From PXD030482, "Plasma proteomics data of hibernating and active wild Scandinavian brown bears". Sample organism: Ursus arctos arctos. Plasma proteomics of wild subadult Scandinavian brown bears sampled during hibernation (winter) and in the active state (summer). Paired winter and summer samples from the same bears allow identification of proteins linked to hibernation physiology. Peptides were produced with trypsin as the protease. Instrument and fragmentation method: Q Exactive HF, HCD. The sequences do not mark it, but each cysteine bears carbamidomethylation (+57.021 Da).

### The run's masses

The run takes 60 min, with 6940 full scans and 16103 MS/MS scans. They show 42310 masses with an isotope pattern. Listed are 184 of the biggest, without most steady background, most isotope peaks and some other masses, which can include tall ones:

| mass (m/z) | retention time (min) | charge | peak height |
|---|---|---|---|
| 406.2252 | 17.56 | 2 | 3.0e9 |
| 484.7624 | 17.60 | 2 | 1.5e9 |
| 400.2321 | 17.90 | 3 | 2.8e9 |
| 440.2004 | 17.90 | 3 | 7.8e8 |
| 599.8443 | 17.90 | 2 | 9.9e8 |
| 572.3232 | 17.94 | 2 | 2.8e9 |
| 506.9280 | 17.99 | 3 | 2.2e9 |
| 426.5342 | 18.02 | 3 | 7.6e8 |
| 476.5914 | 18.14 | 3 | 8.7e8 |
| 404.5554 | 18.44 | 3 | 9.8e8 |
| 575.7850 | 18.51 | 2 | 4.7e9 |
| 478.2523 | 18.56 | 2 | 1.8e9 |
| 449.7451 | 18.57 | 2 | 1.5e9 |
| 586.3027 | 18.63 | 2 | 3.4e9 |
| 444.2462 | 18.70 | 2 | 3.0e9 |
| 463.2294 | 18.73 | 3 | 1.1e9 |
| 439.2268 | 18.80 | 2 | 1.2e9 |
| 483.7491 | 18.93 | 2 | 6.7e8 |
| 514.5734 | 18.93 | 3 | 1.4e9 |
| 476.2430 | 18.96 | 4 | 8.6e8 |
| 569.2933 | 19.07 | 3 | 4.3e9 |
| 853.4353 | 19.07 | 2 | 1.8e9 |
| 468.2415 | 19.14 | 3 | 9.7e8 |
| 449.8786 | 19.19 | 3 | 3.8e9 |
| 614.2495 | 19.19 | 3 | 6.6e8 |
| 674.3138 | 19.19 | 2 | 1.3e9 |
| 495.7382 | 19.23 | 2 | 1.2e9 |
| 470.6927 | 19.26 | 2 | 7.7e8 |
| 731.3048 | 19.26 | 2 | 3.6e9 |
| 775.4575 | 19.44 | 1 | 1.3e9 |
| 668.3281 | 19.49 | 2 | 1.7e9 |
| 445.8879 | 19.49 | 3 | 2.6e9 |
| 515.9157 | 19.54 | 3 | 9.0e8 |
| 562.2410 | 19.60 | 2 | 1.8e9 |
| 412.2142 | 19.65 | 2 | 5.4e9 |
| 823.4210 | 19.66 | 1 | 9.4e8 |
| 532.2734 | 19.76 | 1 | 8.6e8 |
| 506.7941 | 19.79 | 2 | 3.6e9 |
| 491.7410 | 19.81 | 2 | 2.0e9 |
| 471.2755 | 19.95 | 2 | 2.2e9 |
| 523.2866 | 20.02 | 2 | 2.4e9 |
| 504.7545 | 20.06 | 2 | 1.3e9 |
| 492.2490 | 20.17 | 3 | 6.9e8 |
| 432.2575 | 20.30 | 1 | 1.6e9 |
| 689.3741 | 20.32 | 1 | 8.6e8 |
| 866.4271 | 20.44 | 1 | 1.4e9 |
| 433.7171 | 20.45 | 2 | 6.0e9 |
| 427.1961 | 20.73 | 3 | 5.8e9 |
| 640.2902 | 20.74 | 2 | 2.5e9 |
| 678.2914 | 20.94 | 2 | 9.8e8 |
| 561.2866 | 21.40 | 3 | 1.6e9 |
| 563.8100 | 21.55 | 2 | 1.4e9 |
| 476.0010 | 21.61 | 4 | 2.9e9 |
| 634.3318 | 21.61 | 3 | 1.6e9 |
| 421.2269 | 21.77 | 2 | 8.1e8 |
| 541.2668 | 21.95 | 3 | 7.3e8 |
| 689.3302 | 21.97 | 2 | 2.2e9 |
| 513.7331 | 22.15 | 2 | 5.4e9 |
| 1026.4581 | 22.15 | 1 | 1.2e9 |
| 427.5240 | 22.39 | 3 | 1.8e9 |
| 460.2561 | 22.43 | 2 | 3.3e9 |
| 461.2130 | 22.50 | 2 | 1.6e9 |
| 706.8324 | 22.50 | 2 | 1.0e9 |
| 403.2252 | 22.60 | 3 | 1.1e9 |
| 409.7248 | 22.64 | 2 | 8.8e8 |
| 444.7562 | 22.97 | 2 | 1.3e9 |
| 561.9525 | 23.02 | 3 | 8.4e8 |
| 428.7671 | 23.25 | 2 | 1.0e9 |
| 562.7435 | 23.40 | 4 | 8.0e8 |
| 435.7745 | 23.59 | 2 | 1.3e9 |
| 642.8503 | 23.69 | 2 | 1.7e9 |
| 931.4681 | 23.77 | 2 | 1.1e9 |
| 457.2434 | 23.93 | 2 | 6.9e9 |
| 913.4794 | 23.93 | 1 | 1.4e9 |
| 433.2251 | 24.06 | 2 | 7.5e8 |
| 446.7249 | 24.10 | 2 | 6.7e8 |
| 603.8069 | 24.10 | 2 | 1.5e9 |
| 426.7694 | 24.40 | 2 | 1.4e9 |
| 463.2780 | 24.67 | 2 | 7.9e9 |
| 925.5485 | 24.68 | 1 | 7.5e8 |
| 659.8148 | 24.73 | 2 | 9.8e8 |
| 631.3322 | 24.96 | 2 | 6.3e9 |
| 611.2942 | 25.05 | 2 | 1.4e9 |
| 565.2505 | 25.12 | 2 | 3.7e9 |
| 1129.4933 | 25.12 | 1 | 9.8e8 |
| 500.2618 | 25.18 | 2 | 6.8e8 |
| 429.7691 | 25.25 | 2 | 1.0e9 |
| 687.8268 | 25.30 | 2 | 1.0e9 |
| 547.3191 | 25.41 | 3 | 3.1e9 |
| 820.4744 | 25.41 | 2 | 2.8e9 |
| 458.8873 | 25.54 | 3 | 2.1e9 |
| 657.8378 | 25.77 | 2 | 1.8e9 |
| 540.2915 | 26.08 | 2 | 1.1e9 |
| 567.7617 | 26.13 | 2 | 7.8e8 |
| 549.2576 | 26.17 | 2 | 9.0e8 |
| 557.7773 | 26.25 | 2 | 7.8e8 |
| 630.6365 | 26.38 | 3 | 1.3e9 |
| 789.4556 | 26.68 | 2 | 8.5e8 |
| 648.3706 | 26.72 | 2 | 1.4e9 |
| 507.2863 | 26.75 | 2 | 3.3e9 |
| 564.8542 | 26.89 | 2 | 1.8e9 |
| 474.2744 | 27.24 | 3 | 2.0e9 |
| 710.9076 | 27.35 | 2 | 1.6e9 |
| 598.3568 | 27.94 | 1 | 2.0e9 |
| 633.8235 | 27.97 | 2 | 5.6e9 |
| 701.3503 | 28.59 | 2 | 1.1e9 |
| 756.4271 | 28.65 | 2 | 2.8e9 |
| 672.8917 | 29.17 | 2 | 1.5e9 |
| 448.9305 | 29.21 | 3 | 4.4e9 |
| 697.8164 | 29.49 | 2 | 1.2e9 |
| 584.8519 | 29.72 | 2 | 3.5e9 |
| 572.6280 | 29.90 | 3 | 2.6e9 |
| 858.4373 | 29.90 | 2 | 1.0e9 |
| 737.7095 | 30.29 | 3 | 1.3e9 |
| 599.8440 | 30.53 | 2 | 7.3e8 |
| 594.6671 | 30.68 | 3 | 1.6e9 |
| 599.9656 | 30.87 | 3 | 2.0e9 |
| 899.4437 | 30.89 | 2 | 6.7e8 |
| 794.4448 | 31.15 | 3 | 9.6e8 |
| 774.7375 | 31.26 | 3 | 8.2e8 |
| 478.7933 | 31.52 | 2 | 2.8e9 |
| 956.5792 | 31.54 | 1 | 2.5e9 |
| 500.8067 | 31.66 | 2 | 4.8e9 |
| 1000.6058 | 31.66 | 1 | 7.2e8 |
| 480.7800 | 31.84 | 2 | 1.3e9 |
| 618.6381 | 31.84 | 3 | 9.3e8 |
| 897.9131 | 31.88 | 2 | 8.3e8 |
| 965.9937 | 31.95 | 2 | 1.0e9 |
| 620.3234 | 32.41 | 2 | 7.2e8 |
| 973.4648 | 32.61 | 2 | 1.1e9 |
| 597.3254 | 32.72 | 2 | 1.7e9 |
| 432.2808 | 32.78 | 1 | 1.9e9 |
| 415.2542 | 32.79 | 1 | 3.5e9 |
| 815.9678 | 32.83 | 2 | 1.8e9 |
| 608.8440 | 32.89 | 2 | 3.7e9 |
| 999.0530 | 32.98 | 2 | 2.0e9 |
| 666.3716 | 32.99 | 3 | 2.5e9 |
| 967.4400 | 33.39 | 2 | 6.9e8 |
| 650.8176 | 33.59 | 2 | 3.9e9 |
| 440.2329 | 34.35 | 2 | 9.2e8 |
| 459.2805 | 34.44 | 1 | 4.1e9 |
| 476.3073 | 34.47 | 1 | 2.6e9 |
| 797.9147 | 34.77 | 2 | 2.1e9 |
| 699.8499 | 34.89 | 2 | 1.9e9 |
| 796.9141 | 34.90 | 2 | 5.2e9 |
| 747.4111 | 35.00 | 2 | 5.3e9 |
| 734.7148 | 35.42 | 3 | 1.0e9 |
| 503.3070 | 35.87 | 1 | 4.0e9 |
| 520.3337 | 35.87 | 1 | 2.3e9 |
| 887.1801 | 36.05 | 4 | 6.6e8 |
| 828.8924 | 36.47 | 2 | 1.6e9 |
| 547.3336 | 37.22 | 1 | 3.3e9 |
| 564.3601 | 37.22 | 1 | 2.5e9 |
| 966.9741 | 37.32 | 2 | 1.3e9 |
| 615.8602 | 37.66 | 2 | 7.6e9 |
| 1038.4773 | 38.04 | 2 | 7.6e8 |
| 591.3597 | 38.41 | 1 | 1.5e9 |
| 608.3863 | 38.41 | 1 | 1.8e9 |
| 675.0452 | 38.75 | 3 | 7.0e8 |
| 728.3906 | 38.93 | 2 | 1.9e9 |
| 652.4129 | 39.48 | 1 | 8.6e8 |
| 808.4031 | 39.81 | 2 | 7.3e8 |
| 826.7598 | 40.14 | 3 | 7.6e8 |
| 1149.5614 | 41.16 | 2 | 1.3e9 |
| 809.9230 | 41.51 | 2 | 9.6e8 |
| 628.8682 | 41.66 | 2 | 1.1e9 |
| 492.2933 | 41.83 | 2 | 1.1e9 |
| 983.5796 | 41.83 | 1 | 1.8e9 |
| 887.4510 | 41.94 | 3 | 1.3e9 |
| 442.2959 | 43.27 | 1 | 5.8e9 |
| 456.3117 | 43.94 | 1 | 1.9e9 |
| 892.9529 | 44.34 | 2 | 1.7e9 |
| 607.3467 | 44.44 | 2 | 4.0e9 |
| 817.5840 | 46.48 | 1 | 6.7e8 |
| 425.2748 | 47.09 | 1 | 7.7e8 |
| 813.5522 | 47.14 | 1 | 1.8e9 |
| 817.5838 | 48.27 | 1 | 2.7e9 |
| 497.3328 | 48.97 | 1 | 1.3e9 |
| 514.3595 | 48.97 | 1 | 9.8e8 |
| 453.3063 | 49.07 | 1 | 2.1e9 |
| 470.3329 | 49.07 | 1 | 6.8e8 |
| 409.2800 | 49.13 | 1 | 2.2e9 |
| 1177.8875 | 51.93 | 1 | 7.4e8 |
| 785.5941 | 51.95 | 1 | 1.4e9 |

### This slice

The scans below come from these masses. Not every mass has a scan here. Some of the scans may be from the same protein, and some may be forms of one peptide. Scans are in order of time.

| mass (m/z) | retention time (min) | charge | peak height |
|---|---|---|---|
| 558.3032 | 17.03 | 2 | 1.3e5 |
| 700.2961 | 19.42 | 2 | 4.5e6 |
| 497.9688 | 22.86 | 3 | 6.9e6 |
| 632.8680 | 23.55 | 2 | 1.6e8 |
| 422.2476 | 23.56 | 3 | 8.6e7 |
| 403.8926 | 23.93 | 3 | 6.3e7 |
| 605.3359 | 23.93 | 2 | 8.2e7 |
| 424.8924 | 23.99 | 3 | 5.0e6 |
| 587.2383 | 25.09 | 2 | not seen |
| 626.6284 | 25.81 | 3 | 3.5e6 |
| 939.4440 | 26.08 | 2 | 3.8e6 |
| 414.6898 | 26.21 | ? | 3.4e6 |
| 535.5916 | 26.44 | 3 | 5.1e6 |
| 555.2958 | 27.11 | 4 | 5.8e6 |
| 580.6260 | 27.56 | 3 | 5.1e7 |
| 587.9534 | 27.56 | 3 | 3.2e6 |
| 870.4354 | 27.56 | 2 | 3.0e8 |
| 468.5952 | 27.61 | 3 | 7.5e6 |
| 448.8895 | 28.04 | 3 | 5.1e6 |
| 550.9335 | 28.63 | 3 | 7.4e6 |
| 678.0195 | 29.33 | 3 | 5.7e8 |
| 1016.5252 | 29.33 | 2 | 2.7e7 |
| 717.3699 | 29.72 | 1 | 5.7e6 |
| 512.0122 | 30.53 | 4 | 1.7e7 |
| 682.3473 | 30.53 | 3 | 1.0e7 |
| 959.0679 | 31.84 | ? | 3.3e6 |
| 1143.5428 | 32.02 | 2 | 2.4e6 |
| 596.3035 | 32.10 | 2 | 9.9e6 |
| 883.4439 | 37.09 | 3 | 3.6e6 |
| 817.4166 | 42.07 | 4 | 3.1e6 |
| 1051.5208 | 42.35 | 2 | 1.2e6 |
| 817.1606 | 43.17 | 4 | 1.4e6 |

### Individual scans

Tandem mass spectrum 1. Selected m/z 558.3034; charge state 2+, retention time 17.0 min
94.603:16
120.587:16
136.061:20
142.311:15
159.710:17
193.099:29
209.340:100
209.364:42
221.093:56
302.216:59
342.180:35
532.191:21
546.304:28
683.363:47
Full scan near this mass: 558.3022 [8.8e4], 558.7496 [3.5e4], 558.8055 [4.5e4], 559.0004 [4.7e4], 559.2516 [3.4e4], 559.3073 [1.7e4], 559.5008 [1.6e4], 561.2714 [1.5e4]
Candidate sequences:
1) GYVLHENKR (confidence 0.90)
Interpreted peaks:
193.099: a2
221.093: b2
342.180: y5++
546.304: y4
683.363: y5

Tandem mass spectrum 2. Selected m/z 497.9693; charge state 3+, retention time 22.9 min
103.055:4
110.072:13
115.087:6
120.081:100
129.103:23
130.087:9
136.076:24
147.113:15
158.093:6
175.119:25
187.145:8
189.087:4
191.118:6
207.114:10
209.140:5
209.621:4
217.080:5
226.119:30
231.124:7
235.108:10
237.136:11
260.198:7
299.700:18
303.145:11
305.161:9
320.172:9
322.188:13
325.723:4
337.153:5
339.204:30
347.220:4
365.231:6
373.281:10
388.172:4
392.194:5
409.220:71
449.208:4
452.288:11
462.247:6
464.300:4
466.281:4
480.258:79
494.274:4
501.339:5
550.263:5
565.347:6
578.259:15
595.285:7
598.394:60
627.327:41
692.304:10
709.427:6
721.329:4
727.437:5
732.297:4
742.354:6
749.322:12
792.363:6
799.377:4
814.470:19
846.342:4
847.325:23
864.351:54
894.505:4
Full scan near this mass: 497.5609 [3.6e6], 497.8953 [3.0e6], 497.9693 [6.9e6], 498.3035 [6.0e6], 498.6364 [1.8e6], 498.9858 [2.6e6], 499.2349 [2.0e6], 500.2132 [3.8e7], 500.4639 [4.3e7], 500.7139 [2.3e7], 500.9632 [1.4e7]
Candidate sequences:
1) VKHVTLSEPQIIK (confidence 0.99)
Interpreted peaks:
110.072: imm H
129.103: y1-H2O
130.087: y1-NH3
147.113: y1
187.145: y3++
260.198: y2
299.700: y5++
339.204: internal-PQI
347.220: b3-H2O
365.231: b3
373.281: y3
452.288: internal-PQII
464.300: b4
466.281: internal-KHVT
501.339: y4
565.347: b5
598.394: y5
709.427: y6-H2O
727.437: y6
814.470: y7
894.505: b8
Another precursor seems to contribute: YREENGDFASFR/3 at m/z 497.56, with y1 175.119, b2 320.172, y2 322.188, y3 409.220, y4 480.258, b4 578.259, y5 627.327, b5 692.304, y6 742.354, b6 749.322, y7 799.377, b7 864.351

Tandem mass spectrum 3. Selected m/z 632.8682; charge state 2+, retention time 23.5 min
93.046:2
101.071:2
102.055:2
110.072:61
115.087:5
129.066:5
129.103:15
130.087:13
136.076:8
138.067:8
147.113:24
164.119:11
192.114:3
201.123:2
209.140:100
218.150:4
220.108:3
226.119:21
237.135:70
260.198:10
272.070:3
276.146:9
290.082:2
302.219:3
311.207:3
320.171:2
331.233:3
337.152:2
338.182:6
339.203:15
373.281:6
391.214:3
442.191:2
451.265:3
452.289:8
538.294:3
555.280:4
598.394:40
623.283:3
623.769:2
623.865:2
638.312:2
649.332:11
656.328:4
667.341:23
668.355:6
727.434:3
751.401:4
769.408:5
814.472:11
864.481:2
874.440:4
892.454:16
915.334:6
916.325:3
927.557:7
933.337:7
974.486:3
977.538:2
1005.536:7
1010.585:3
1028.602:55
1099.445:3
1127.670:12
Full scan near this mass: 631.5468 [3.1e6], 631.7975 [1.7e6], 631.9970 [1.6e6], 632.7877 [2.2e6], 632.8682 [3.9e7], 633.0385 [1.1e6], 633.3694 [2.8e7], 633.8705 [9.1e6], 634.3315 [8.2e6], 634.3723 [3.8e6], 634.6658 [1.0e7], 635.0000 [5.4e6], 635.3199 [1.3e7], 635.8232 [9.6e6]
Relative to scan 2, the neutral mass is about 227.16 Da lighter. Shared peaks include that scan's y1, y2, y3, y5, y6 and y7. Shifted by that mass: that scan's b4 to 237.135 (b2 here), b5 to 338.182 (b3 here), b8 to 667.341 (b6 here).
Candidate sequences:
1) HVTLSEPQIIK (confidence 0.99)
Interpreted peaks:
101.071: imm Q
102.055: imm E
110.072: imm H
129.103: y1-H2O
130.087: y1-NH3
147.113: y1
201.123: internal-VT
209.140: a2
226.119: internal-PQ
237.135: b2
260.198: y2
320.171: b3-H2O
338.182: b3
339.203: internal-PQI
373.281: y3
442.191: internal-SEPQ
451.265: b4
452.289: internal-PQII
538.294: b5
598.394: y5
623.865: prec-H2O++
649.332: b6-H2O
667.341: b6
727.434: y6
814.472: y7
874.440: b8-H2O
892.454: b8
927.557: y8
977.538: a9
1005.536: b9
1010.585: y9-H2O
1028.602: y9
1127.670: y10

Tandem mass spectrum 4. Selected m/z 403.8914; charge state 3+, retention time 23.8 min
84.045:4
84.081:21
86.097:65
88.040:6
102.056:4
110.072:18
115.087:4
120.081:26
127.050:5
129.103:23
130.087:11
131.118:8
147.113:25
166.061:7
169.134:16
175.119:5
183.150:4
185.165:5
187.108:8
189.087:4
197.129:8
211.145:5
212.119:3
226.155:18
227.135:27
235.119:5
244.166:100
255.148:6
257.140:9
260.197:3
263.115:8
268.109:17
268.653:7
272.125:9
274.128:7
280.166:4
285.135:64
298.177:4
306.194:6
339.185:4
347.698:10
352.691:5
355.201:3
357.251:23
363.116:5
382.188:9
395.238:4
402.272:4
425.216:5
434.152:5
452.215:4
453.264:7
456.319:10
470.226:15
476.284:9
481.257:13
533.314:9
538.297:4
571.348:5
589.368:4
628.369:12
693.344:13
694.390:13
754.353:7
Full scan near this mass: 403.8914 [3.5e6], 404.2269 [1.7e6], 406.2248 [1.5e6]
Candidate sequences:
1) FHPVTGDVLPK (confidence 0.99)
Interpreted peaks:
84.081: imm K-NH3
86.097: imm L/I
88.040: imm D
110.072: imm H
120.081: imm F
129.103: y1-H2O
130.087: y1-NH3
147.113: y1
169.134: internal-PV-CO
183.150: internal-LP-CO
197.129: internal-PV
211.145: internal-LP
226.155: y2-H2O
235.119: internal-HP
244.166: y2
257.140: a2
272.125: internal-GDV
280.166: internal-PVT-H2O
285.135: b2
298.177: internal-PVT
355.201: internal-PVTG
357.251: y3
382.188: b3
453.264: a4
456.319: y4
470.226: internal-PVTGD
481.257: b4
571.348: y5
628.369: y6
754.353: b7

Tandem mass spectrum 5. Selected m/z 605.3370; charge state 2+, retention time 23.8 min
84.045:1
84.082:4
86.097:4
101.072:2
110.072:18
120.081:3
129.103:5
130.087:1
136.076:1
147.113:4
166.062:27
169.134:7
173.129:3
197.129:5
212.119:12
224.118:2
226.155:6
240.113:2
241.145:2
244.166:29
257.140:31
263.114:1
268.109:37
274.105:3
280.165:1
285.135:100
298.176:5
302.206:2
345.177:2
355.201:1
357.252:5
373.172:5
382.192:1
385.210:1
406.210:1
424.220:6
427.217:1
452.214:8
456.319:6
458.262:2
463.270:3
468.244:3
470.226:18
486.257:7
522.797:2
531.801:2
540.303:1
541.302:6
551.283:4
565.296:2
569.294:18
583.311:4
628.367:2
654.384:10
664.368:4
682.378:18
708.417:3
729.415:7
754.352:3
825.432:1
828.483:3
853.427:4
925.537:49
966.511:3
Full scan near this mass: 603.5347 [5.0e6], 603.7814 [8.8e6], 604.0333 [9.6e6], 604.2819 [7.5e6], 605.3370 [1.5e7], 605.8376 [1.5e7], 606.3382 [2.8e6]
The same neutral mass as scan 4, in a different charge state and at about the same time. Recurring here: scan 4's b2, b3, b7, y1, y2, y3, y4 and y6.
Candidate sequences:
1) FHPVTGDVLPK (confidence 0.99)
Interpreted peaks:
84.082: imm K-NH3
86.097: imm L/I
110.072: imm H
120.081: imm F
129.103: y1-H2O
130.087: y1-NH3
147.113: y1
169.134: internal-PV-CO
197.129: internal-PV
226.155: y2-H2O
244.166: y2
257.140: a2
274.105: internal-TGD
280.165: internal-PVT-H2O
285.135: b2
298.176: internal-PVT
355.201: internal-PVTG
357.252: y3
373.172: internal-VTGD
382.192: b3
385.210: internal-GDVL
427.217: b8++
456.319: y4
463.270: y9++
470.226: internal-PVTGD
522.797: y10-H2O++
531.801: y10++
569.294: internal-PVTGDV
628.367: y6
729.415: y7
754.352: b7
825.432: a8
828.483: y8
853.427: b8
925.537: y9
966.511: b9

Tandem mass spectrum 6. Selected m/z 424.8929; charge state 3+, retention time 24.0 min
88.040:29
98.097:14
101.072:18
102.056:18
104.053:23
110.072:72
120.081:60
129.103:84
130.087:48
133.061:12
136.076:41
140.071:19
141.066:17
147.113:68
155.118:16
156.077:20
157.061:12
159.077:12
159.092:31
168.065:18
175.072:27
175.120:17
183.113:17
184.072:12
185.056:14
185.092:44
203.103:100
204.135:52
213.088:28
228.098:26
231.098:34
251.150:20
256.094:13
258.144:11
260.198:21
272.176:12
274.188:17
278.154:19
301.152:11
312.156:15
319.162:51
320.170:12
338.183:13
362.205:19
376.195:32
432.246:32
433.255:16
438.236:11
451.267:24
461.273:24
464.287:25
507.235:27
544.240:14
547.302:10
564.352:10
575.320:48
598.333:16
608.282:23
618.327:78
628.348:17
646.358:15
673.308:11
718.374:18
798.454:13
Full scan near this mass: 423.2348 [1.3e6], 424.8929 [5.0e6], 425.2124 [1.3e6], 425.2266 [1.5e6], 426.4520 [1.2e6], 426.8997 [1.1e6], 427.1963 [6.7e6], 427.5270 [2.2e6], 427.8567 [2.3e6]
Candidate sequences:
1) [+26.0157]-VGEYSLHVGGTK (confidence 0.80)
Interpreted peaks:
98.097: a1
102.056: imm E
110.072: imm H
129.103: y1-H2O
130.087: y1-NH3
136.076: imm Y
147.113: y1
155.118: a2
183.113: b2
312.156: b3
320.170: internal-SLH-H2O
338.183: internal-SLH
362.205: y4
461.273: y5
544.240: b5-H2O
598.333: y6
798.454: y8

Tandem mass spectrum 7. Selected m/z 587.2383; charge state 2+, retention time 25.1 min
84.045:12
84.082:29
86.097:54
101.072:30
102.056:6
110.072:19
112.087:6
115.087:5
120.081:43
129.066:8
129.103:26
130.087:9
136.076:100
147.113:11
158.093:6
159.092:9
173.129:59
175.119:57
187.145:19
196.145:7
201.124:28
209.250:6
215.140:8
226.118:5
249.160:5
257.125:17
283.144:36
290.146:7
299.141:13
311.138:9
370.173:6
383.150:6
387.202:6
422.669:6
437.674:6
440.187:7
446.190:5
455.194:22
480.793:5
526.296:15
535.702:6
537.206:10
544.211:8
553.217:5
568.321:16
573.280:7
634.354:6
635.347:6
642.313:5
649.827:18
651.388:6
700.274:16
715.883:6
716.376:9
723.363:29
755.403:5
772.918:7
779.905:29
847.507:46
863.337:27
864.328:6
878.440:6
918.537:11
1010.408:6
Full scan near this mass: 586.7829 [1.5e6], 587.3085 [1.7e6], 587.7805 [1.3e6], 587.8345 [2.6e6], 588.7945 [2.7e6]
Candidate sequences:
1) YFYYSCDR (confidence 0.99)
Interpreted peaks:
112.087: imm R-NH3
120.081: imm F
136.076: imm Y
158.093: y1-NH3
175.119: y1
283.144: a2
290.146: y2
311.138: b2
537.206: y4
700.274: y5
863.337: y6
1010.408: y7

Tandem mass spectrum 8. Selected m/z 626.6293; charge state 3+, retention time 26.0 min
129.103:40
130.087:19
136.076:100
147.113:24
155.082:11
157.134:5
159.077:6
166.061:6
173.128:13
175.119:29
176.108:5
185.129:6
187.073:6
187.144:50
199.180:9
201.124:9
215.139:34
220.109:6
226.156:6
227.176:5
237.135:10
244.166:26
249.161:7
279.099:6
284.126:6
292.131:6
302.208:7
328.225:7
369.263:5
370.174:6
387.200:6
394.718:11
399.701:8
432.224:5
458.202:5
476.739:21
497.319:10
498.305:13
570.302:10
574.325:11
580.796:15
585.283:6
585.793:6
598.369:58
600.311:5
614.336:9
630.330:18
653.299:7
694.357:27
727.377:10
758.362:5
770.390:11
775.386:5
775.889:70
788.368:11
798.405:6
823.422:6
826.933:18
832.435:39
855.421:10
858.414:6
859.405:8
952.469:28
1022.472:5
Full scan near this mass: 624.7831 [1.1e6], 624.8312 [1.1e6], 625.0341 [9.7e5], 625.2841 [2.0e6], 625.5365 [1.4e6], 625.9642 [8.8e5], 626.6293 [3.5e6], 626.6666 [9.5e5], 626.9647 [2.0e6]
Candidate sequences:
1) LASPGFPGEYANNQEQR (confidence 0.98)
Interpreted peaks:
136.076: imm Y
157.134: a2
175.119: y1
185.129: b2
244.166: a3
284.126: internal-PGE
432.224: y3
653.299: y11++
727.377: b8
788.368: y6
859.405: y7
1022.472: y8

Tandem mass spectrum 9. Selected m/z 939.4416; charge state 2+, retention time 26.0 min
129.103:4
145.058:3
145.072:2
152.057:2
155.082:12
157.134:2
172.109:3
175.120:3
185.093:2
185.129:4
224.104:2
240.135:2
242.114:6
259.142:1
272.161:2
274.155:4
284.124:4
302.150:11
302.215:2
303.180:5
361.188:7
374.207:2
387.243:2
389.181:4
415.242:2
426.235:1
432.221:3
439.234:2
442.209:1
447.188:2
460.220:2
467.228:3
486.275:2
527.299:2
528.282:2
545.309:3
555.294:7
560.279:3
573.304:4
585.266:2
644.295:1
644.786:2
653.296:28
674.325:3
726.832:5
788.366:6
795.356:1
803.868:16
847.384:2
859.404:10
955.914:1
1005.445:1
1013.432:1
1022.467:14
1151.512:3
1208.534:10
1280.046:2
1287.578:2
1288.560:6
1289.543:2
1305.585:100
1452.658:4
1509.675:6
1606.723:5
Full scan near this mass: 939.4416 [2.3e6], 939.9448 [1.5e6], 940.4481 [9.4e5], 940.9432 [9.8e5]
Same neutral mass as scan 8, in a different charge state and at about the same time. Shared peaks include scan 8's b2, y1, y3, y6, y7, y8 and y11++.
Candidate sequences:
1) LASPGFPGEYANNQEQR (confidence 0.99)
Interpreted peaks:
155.082: internal-PG
157.134: a2
175.120: y1
185.093: internal-SP
185.129: b2
224.104: internal-SPG-H2O
242.114: internal-SPG
272.161: b3
284.124: internal-PGE
302.150: internal-PGF
303.180: y2
389.181: internal-SPGF
426.235: b5
432.221: y3
447.188: internal-PGEY
545.309: a6
555.294: b6-H2O
560.279: y4
573.304: b6
585.266: internal-PGFPGE
644.295: y11-H2O++
644.786: y11-NH3++
653.296: y11++
674.325: y5
726.832: y12++
788.366: y6
795.356: y14-NH3++
803.868: y14++
847.384: y15++
859.404: y7
1005.445: y8-NH3
1022.467: y8
1151.512: y9
1208.534: y10
1287.578: y11-H2O
1288.560: y11-NH3
1305.585: y11
1452.658: y12
1509.675: y13
1606.723: y14

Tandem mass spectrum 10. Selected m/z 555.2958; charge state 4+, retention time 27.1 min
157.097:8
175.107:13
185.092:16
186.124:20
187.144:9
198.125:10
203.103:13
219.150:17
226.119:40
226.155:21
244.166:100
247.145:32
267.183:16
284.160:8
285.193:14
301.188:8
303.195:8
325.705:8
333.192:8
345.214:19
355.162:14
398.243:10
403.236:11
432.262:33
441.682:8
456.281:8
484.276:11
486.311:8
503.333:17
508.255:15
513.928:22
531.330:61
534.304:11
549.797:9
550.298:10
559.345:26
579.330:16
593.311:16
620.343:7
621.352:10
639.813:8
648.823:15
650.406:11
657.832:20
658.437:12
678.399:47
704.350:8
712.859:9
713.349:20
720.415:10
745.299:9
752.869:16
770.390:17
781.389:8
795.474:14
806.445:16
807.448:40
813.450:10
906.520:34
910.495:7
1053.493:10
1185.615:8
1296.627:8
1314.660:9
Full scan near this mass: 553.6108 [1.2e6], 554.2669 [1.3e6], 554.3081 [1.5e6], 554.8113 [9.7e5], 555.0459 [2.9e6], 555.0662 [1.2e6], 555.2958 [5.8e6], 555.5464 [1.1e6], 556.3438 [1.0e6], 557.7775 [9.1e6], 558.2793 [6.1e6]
Candidate sequences:
1) GKVFVFPQESSTDHVTLTPK via the M+1 peak (confidence 0.99)
Interpreted peaks:
186.124: b2
198.125: internal-PQ-CO
219.150: internal-VF-CO
226.119: internal-PQ
226.155: y2-H2O
244.166: y2
247.145: internal-VF
267.183: b3-H2O
285.193: b3
345.214: y3
355.162: internal-PQE
398.243: y7++
432.262: b4
503.333: a5
513.928: y14+++
531.330: b5
549.797: y10++
550.298: y10++ iso1
559.345: y5
593.311: y11++
648.823: y12-H2O++
650.406: a6
657.832: y12++
678.399: b6
712.859: y13-H2O++
713.349: y13-NH3++
770.390: y14++
795.474: y7
910.495: y8
1185.615: y11
1314.660: y12

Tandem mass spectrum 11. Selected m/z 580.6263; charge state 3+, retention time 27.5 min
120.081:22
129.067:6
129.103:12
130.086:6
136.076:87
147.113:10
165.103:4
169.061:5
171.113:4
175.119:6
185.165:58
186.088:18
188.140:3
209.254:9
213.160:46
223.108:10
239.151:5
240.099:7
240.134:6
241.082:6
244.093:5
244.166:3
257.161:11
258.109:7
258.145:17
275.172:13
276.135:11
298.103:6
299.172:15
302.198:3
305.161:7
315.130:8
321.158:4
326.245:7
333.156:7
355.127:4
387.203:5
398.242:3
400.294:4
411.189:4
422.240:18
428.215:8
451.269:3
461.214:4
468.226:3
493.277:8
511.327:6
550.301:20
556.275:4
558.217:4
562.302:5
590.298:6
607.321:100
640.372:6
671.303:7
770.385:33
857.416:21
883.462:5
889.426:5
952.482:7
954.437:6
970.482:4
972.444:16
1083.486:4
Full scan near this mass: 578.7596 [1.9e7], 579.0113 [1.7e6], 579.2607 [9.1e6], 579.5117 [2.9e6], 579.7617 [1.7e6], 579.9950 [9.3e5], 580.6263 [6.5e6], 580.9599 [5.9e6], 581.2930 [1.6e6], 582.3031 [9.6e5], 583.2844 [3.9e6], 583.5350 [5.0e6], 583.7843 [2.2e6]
Candidate sequences:
1) IVLGQEQDSYGGAFQK (confidence 0.99)
Interpreted peaks:
120.081: imm F
129.067: internal-GA
129.103: y1-H2O
130.086: y1-NH3
136.076: imm Y
147.113: y1
171.113: internal-LG
185.165: a2
186.088: internal-GQ
213.160: b2
240.099: internal-QE-H2O
244.093: internal-QD
257.161: y2-H2O
258.109: internal-QE
258.145: y2-NH3
275.172: y2
276.135: internal-FQ
299.172: internal-LGQ
315.130: internal-GQE
326.245: b3
333.156: internal-GGAF
398.242: internal-VLGQ
422.240: y3
428.215: internal-LGQE
493.277: y4
511.327: b5
550.301: y5
590.298: y6-NH3
607.321: y6
640.372: b6
770.385: y7
857.416: y8
883.462: b8
952.482: b9-H2O
954.437: y9-H2O
970.482: b9
972.444: y9
1083.486: y10-NH3

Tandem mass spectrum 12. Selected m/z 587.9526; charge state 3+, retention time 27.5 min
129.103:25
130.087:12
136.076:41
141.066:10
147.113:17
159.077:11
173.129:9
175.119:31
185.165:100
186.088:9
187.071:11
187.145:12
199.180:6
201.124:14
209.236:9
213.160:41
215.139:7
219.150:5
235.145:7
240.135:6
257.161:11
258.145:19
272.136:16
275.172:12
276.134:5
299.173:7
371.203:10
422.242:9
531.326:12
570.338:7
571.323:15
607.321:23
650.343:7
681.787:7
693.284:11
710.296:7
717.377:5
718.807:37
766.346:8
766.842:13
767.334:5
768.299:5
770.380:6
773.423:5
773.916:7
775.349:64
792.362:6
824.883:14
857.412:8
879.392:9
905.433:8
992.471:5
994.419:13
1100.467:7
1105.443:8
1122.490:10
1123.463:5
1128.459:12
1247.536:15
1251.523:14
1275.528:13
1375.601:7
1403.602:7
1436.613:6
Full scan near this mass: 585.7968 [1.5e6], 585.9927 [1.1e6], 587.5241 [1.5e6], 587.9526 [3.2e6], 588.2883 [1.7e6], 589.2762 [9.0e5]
Compared with scan 11, the neutral mass is about 21.98 Da heavier. Recurring here: scan 11's b2, y1, y2, y3, y6, y7 and y8. Shifted by that mass: that scan's b8 to 905.433, b9 to 992.471, y9 to 994.419.
Candidate sequences:
1) IVLGQEQDSYGGAFQK with a sodium ion in place of a proton (+21.982 Da); the site is not settled (confidence 0.90)
Interpreted peaks:
129.103: y1-H2O
130.087: y1-NH3
136.076: imm Y
147.113: y1
185.165: a2
186.088: internal-GQ
213.160: b2
257.161: y2-H2O
258.145: y2-NH3
275.172: y2
276.134: internal-FQ
299.173: internal-LGQ
422.242: y3
607.321: y6
681.787: y12-NH3++
710.296: y13-NH3++
718.807: y13++
766.346: y14-H2O++
766.842: y14-NH3++
770.380: y7
775.349: y14++
824.883: y15++
857.412: y8
905.433: b8
992.471: b9
994.419: y9
1105.443: y10-NH3
1122.490: y10
1251.523: y11
1436.613: y13

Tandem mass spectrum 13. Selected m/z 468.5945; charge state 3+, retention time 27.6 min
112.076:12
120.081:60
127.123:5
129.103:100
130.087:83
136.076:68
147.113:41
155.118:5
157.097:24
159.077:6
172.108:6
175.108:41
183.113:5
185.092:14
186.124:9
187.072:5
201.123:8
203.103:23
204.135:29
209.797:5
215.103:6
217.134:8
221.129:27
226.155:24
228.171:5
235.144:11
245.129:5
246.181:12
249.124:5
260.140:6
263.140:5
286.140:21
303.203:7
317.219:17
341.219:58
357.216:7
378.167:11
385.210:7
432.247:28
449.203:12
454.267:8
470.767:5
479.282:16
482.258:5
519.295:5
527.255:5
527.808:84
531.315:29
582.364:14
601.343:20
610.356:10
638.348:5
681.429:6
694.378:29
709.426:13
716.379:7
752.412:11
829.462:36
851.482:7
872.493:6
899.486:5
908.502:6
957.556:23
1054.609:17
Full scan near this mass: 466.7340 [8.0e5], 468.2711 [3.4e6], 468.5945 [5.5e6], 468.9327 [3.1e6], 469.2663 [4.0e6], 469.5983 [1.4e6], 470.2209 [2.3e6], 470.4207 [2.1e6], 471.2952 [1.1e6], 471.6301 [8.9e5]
Candidate sequences:
1) RFPSLFQSHVGK via the M+1 peak (confidence 0.40)
Interpreted peaks:
120.081: imm F
129.103: y1-H2O
130.087: y1-NH3
147.113: y1
186.124: y2-H2O
204.135: y2
303.203: y3
482.258: b8++
601.343: b5

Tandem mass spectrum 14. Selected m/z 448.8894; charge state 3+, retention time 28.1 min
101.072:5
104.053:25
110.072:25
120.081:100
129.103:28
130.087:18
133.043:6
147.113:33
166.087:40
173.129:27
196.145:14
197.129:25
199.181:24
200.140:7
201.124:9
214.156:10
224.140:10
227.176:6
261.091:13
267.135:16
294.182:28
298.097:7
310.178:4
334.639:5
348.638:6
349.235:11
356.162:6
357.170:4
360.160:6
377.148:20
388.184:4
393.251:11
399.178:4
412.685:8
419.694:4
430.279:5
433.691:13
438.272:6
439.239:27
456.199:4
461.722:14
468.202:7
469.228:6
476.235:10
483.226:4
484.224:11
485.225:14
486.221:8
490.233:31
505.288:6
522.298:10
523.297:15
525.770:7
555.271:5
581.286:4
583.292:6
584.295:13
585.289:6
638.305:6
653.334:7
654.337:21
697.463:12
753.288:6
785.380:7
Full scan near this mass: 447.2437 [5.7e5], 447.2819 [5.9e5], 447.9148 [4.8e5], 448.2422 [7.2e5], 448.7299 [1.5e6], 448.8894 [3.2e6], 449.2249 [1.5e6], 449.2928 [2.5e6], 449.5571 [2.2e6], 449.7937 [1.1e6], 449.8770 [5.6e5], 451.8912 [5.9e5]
Candidate sequences:
1) LLCHGGFHGVTF (confidence 0.99)
Interpreted peaks:
110.072: imm H
120.081: imm F
133.043: imm C(cam)
166.087: y1
199.181: a2
227.176: b2
267.135: y2
399.178: internal-HGGF
461.722: b8++
468.202: internal-LCHG
490.233: b9++
581.286: b5
638.305: b6
785.380: b7

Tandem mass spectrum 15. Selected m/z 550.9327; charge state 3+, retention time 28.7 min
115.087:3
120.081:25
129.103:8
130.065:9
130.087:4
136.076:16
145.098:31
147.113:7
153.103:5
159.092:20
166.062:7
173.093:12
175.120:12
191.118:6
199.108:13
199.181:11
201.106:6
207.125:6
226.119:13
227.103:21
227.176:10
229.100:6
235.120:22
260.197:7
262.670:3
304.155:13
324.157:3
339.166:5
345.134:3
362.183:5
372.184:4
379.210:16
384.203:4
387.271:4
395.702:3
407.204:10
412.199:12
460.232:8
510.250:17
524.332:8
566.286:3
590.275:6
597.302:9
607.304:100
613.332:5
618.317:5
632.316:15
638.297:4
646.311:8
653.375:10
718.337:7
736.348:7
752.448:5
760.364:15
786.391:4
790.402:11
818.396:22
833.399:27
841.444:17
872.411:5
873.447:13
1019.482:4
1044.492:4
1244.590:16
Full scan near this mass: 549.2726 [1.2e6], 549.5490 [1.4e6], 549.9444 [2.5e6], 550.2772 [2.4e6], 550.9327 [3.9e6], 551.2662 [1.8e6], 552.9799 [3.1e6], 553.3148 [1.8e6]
Candidate sequences:
1) TAPHPQWPEPMFGR (confidence 0.99)
Interpreted peaks:
120.081: imm F
145.098: a2
159.092: imm W
173.093: b2
175.120: y1
199.108: internal-PE-CO
201.106: internal-PM-CO
207.125: internal-PH-CO
226.119: internal-PQ
227.103: internal-PE
229.100: internal-PM
235.120: internal-PH
304.155: y5++
324.157: internal-PEP
362.183: y3-NH3
379.210: y3
407.204: b4
412.199: internal-PQW
460.232: internal-PHPQ
510.250: y4
590.275: y5-NH3
607.304: y5
632.316: b6
638.297: internal-PQWPE
646.311: internal-PHPQW
718.337: y6-H2O
736.348: y6
790.402: a7
818.396: b7
833.399: y7
1019.482: y8
1044.492: b9
1244.590: y10

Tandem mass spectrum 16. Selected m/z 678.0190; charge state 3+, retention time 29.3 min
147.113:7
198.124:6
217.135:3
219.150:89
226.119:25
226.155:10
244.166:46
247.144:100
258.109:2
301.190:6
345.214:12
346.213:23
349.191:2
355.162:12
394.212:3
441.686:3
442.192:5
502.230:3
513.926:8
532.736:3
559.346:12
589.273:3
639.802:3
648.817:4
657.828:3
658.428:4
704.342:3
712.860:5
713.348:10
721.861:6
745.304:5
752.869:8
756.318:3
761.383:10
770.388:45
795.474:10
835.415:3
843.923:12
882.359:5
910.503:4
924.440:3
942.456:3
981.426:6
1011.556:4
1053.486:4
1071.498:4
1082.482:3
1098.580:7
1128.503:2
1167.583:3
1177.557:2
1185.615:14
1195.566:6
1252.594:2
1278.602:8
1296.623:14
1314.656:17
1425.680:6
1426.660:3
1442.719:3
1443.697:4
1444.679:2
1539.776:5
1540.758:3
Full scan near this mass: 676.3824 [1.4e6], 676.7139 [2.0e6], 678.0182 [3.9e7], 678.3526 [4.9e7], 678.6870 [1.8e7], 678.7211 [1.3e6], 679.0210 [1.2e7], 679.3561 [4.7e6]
Candidate sequences:
1) VFVFPQESSTDHVTLTPK (confidence 0.99)
Interpreted peaks:
147.113: y1
198.124: internal-PQ-CO
219.150: a2
226.119: internal-PQ
226.155: y2-H2O
244.166: y2
247.144: b2
258.109: internal-QE
345.214: y3
346.213: b3
355.162: internal-PQE
394.212: internal-FVF
442.192: internal-PQES
502.230: internal-FPQE
559.346: y5
657.828: y12++
712.860: y13-H2O++
713.348: y13-NH3++
721.861: y13++
761.383: y14-H2O++
770.388: y14++
795.474: y7
835.415: b15-H2O++
843.923: y15++
910.503: y8
1011.556: y9
1098.580: y10
1185.615: y11
1314.656: y12
1425.680: y13-NH3
1442.719: y13
1539.776: y14

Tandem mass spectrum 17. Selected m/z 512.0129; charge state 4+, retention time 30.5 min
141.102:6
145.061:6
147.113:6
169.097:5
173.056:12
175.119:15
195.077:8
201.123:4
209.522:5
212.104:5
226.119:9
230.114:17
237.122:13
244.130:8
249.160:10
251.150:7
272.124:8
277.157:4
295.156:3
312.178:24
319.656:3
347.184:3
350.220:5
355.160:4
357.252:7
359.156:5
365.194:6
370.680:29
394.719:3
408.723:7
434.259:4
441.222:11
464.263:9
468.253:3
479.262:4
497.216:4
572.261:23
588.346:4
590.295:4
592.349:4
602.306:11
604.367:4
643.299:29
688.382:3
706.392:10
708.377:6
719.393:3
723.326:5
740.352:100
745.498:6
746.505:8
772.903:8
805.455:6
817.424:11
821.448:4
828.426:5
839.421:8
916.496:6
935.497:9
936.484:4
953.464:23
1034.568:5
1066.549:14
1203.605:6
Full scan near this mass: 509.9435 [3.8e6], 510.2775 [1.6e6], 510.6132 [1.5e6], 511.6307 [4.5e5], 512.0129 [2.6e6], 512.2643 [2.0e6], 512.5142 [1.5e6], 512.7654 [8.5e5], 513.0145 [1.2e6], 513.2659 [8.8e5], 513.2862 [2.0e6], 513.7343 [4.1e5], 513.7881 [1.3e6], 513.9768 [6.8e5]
Candidate sequences:
1) DGVTQELVHLNVPAMEHR (confidence 0.99)
Interpreted peaks:
141.102: internal-PA-CO
145.061: a2
169.097: internal-PA
173.056: b2
175.119: y1
201.123: internal-VT
212.104: internal-TQ-H2O
230.114: internal-TQ
244.130: a3
251.150: internal-HL
272.124: b3
312.178: y2
350.220: internal-LVH
355.160: b4-H2O
359.156: internal-TQE
365.194: internal-HLN
370.680: y6++
441.222: y3
464.263: internal-VHLN
479.262: internal-ELVH
572.261: y4
602.306: y10++
643.299: y5
708.377: y12++
723.326: y6-NH3
740.352: y6
772.903: y13++
828.426: y14-NH3++
839.421: y7
953.464: y8
1066.549: y9
1203.605: y10

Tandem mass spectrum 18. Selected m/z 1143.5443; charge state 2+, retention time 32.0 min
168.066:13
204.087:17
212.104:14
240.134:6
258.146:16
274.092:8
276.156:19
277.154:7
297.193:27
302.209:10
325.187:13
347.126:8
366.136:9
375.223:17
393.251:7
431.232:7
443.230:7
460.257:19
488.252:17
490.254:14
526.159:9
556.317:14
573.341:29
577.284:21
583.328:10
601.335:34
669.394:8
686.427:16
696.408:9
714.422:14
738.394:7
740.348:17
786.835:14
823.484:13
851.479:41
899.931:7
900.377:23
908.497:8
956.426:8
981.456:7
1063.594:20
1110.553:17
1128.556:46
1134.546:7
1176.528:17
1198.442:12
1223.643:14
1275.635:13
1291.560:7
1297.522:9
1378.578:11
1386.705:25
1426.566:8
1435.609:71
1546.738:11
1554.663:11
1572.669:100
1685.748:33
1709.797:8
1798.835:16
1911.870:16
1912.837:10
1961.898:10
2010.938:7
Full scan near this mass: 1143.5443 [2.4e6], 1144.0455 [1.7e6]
Candidate sequences:
1) GPGLYLIHGSDLYCYSDVEK (confidence 0.99)
Interpreted peaks:
212.104: b3
258.146: y2-H2O
276.156: y2
277.154: internal-LY
297.193: a4
325.187: b4
375.223: y3
431.232: internal-PGLY
460.257: a5
488.252: b5
490.254: y4
526.159: internal-CYSD
573.341: a6
577.284: y5
583.328: b6-H2O
601.335: b6
686.427: a7
696.408: b7-H2O
714.422: b7
740.348: y6
786.835: y13++
823.484: a8
851.479: b8
899.931: y15++
900.377: y7
908.497: b9
956.426: b17++
981.456: y16++
1110.553: b11
1134.546: prec-H2O++
1176.528: y9
1223.643: b12
1291.560: y10
1378.578: y11
1386.705: b13
1435.609: y12
1546.738: b14
1554.663: y13-H2O
1572.669: y13
1685.748: y14
1709.797: b15
1798.835: y15
1911.870: b17
1961.898: y16
2010.938: b18

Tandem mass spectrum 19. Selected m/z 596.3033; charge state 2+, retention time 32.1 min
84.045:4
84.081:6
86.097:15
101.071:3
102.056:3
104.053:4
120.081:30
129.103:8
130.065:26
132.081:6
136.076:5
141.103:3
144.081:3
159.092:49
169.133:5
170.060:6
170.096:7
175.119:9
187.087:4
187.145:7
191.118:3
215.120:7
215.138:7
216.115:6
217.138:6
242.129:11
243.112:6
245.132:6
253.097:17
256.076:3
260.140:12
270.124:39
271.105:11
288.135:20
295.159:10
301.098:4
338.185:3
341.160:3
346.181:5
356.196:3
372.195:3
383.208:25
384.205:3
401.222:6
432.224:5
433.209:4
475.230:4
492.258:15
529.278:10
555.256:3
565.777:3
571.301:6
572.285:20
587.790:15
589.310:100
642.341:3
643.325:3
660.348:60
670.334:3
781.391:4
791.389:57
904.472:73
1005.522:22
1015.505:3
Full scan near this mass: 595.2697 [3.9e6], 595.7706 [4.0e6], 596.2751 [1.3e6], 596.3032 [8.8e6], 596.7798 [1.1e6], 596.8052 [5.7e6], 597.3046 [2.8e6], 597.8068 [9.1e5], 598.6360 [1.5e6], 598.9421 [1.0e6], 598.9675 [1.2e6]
Candidate sequences:
1) WTLMAPPGYR (confidence 0.99)
Interpreted peaks:
86.097: imm L/I
104.053: imm M
136.076: imm Y
159.092: imm W
175.119: y1
187.145: internal-TL-CO
215.138: internal-TL
217.138: internal-LM-CO
245.132: internal-LM
260.140: a2
270.124: b2-H2O
288.135: b2
295.159: y5++
338.185: y2
346.181: internal-TLM
383.208: b3-H2O
401.222: b3
475.230: y4-NH3
492.258: y4
572.285: y5-NH3
587.790: prec-NH3++
589.310: y5
643.325: y6-NH3
660.348: y6
791.389: y7
904.472: y8
1005.522: y9

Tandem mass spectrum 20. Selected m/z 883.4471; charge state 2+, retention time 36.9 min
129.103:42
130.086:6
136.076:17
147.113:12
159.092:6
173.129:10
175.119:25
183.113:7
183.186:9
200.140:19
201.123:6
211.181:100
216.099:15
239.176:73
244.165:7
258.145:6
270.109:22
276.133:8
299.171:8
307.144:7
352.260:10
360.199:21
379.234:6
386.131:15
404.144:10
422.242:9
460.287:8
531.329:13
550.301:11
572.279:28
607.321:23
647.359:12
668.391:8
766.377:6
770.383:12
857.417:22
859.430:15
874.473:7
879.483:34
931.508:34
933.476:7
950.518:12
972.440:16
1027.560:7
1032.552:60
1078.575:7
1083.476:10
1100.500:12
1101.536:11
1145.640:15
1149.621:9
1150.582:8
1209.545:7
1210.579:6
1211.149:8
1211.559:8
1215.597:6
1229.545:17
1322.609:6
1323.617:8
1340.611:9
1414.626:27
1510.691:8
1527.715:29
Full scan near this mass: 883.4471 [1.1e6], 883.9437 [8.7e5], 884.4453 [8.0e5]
Against scan 11, the neutral mass is about 26.02 Da heavier. The peaks in common include that scan's y1, y3, y5, y6, y7, y8 and y9. Moved by the same mass: that scan's b2 to 239.176, b3 to 352.260.
Candidate sequences:
1) [+26.0157]-IVLGQEQDSYGGAFQK (confidence 0.75)
Interpreted peaks:
129.103: y1-H2O
130.086: y1-NH3
136.076: imm Y
147.113: y1
211.181: a2
239.176: b2
258.145: y2-NH3
276.133: internal-FQ
299.171: internal-LGQ
352.260: b3
422.242: y3
550.301: y5
607.321: y6
770.383: y7
857.417: y8
972.440: y9
1083.476: y10-NH3
1100.500: y10
1229.545: y11
1414.626: y13
1510.691: y14-NH3
1527.715: y14

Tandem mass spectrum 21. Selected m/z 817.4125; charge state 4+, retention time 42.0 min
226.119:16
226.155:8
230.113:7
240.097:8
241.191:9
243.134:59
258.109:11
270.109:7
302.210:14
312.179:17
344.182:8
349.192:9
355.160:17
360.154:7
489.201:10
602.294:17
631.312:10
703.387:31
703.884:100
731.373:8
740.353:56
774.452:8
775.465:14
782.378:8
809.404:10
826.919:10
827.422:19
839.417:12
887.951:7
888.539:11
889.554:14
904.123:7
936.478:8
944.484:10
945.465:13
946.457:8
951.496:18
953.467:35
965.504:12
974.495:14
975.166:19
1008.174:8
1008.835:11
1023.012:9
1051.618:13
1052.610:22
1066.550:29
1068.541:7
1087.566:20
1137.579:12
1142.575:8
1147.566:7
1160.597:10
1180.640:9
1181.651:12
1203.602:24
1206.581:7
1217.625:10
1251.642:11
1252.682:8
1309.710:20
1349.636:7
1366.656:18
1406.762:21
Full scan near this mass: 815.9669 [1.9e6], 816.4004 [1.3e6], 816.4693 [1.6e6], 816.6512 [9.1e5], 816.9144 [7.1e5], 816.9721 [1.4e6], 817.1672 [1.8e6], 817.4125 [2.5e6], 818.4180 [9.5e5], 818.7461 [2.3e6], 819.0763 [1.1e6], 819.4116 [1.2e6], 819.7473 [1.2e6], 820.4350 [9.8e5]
Candidate sequences:
1) LETPDFELFKDGVTQELVHLNVPAMEHR via the M+2 peak (confidence 0.45)
2) LETPDFELFKDGVTQ[+0.9840]ELVHLNVPAMEHR via the M+1 peak (confidence 0.45)
Interpreted peaks for the first candidate:
243.134: b2
312.179: y2
344.182: b3
360.154: internal-PDF
489.201: internal-PDFE
602.294: b10-NH3++
740.353: y6
809.404: b21+++
839.417: y7
945.465: b8
953.467: y8
965.504: y17++
974.495: y25+++
1008.174: y26+++
1023.012: y18++
1066.550: y9
1160.597: y20++
1203.602: y10

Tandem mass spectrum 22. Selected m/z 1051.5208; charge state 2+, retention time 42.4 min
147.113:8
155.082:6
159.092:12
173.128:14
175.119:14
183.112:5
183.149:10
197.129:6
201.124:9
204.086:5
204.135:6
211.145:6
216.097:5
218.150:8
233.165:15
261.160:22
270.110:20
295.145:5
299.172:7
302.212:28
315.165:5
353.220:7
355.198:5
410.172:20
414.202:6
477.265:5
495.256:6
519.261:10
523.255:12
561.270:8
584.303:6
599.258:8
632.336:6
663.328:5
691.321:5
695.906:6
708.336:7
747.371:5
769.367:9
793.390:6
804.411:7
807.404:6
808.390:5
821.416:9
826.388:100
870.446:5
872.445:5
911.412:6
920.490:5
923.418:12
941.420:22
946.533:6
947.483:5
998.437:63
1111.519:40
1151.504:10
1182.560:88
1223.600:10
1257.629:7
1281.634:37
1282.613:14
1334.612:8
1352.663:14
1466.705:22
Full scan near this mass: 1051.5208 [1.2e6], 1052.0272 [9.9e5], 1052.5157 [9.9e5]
Candidate sequences:
1) IFFDLNAVALGN[+0.9840]GGLYTCR (confidence 0.99)
Interpreted peaks:
175.119: y1
233.165: a2
261.160: b2
295.145: internal-FF
299.172: internal-LNA
410.172: internal-FFD
523.255: b4
599.258: y4
769.367: y6
821.416: b7
826.388: y7
920.490: b8
941.420: y8
998.437: y9
1111.519: y10
1182.560: y11
1281.634: y12
1352.663: y13
1466.705: y14

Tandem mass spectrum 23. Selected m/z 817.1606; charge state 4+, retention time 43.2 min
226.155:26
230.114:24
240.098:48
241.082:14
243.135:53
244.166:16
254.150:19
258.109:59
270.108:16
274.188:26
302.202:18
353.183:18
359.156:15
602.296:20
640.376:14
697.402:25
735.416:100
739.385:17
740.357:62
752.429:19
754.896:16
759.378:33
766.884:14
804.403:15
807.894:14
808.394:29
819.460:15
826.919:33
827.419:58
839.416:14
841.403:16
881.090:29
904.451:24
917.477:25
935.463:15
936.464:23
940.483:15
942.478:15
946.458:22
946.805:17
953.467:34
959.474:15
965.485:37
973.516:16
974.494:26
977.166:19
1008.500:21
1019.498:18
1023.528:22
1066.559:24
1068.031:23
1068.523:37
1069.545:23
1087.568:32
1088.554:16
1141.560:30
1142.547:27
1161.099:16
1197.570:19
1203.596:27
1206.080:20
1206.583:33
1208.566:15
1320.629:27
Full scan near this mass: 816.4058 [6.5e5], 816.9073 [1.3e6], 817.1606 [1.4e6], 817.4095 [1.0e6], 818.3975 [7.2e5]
Compared with scan 17, this peptide measures about 1220.59 Da heavier. Recurring here: that scan's y6, y7, y8, y9, y10 and y10++.
Candidate sequences:
1) LETPDFELFKDGVTQ[+0.9840]ELVHLNVPAMEHR (confidence 0.75)
Interpreted peaks:
243.135: b2
602.296: y10++
740.357: y6
839.416: y7
935.463: y8-H2O
942.478: b25+++
953.467: y8
1008.500: y26+++
1023.528: y18++
1066.559: y9
1087.568: y19++
1161.099: y20++
1203.596: y10

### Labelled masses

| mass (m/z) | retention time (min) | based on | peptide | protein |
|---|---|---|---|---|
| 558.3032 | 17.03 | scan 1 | GYVLHENKR | MASP2 |
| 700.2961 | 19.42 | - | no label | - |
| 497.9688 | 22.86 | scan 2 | VKHVTLSEPQIIK | B2M |
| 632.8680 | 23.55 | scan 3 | HVTLSEPQIIK | B2M |
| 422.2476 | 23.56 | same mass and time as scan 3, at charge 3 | HVTLSEPQIIK | B2M |
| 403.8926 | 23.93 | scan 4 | FHPVTGDVLPK | HPX |
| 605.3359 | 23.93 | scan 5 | FHPVTGDVLPK | HPX |
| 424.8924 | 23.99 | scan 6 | [+26.0157]-VGEYSLHVGGTK (uncertain) | APCS, if the peptide is right |
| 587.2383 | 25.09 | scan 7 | YFYYSCDR | Sushi domain-containing protein (A0A452V4K9) |
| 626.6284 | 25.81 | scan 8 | LASPGFPGEYANNQEQR | MASP2 |
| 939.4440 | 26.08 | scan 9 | LASPGFPGEYANNQEQR | MASP2 |
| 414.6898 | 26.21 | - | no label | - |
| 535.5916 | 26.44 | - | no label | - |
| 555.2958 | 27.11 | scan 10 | GKVFVFPQESSTDHVTLTPK via the M+1 peak | APCS |
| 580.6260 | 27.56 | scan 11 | IVLGQEQDSYGGAFQK | APCS |
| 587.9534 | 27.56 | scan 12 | IVLGQEQDSYGGAFQK and a sodium ion in place of a proton (+21.982 Da), position not fixed by the fragments | APCS |
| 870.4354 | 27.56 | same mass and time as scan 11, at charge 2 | IVLGQEQDSYGGAFQK | APCS |
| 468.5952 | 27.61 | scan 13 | RFPSLFQSHVGK via the M+1 peak (only a guess) | - |
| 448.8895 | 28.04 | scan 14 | LLCHGGFHGVTF | A1BG |
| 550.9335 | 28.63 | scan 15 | TAPHPQWPEPMFGR | MASP2 |
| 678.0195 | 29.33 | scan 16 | VFVFPQESSTDHVTLTPK | APCS |
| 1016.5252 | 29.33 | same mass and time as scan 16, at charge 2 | VFVFPQESSTDHVTLTPK | APCS |
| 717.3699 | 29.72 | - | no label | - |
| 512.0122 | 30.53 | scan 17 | DGVTQELVHLNVPAMEHR | A1BG |
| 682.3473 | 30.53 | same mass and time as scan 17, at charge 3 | DGVTQELVHLNVPAMEHR | A1BG |
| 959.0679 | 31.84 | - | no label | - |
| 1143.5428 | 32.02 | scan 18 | GPGLYLIHGSDLYCYSDVEK | HPX |
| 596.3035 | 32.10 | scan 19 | WTLMAPPGYR | MASP2 |
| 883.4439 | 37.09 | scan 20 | [+26.0157]-IVLGQEQDSYGGAFQK (uncertain) | APCS, if the peptide is right |
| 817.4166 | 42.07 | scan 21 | LETPDFELFKDGVTQELVHLNVPAMEHR via the M+2 peak (uncertain) | A1BG |
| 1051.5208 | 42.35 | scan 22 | IFFDLNAVALGN[+0.9840]GGLYTCR | A1BG |
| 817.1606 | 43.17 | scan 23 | LETPDFELFKDGVTQ[+0.9840]ELVHLNVPAMEHR (uncertain) | A1BG, if the peptide is right |

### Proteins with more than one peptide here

- Scans 1, 8, 9, 15 and 19: 4 peptides of Complement C1s subcomponent (MASP2, A0A8M1H1R2, Ursus maritimus). These scans cover residues 59-99 and 213-221 of its 729 residues.
- Scans 2 and 3: 2 peptides of Beta-2-microglobulin (B2M, A0A452RW07, Ursus americanus). These scans cover residues 101-113 of its 118 residues.
- Scans 4, 5 and 18: 2 peptides of Hemopexin (HPX, A0A452SJY2, Ursus americanus). These scans cover residues 211-221 and 424-443 of its 464 residues.
- Scans 10, 11, 12 and 16: 3 peptides of Pentraxin family member (APCS, A0A452RBJ4, Ursus americanus). These scans cover residues 25-44 and 150-165 of its 224 residues. Scans 6 and 20 may belong here too.
- Scans 14, 17, 21 and 22: 4 peptides of Alpha-1-B glycoprotein (A1BG, A0A452RZP9, Ursus americanus). These scans cover residues 113-140, 200-211 and 325-343 of its 565 residues. Scan 23 may belong here too.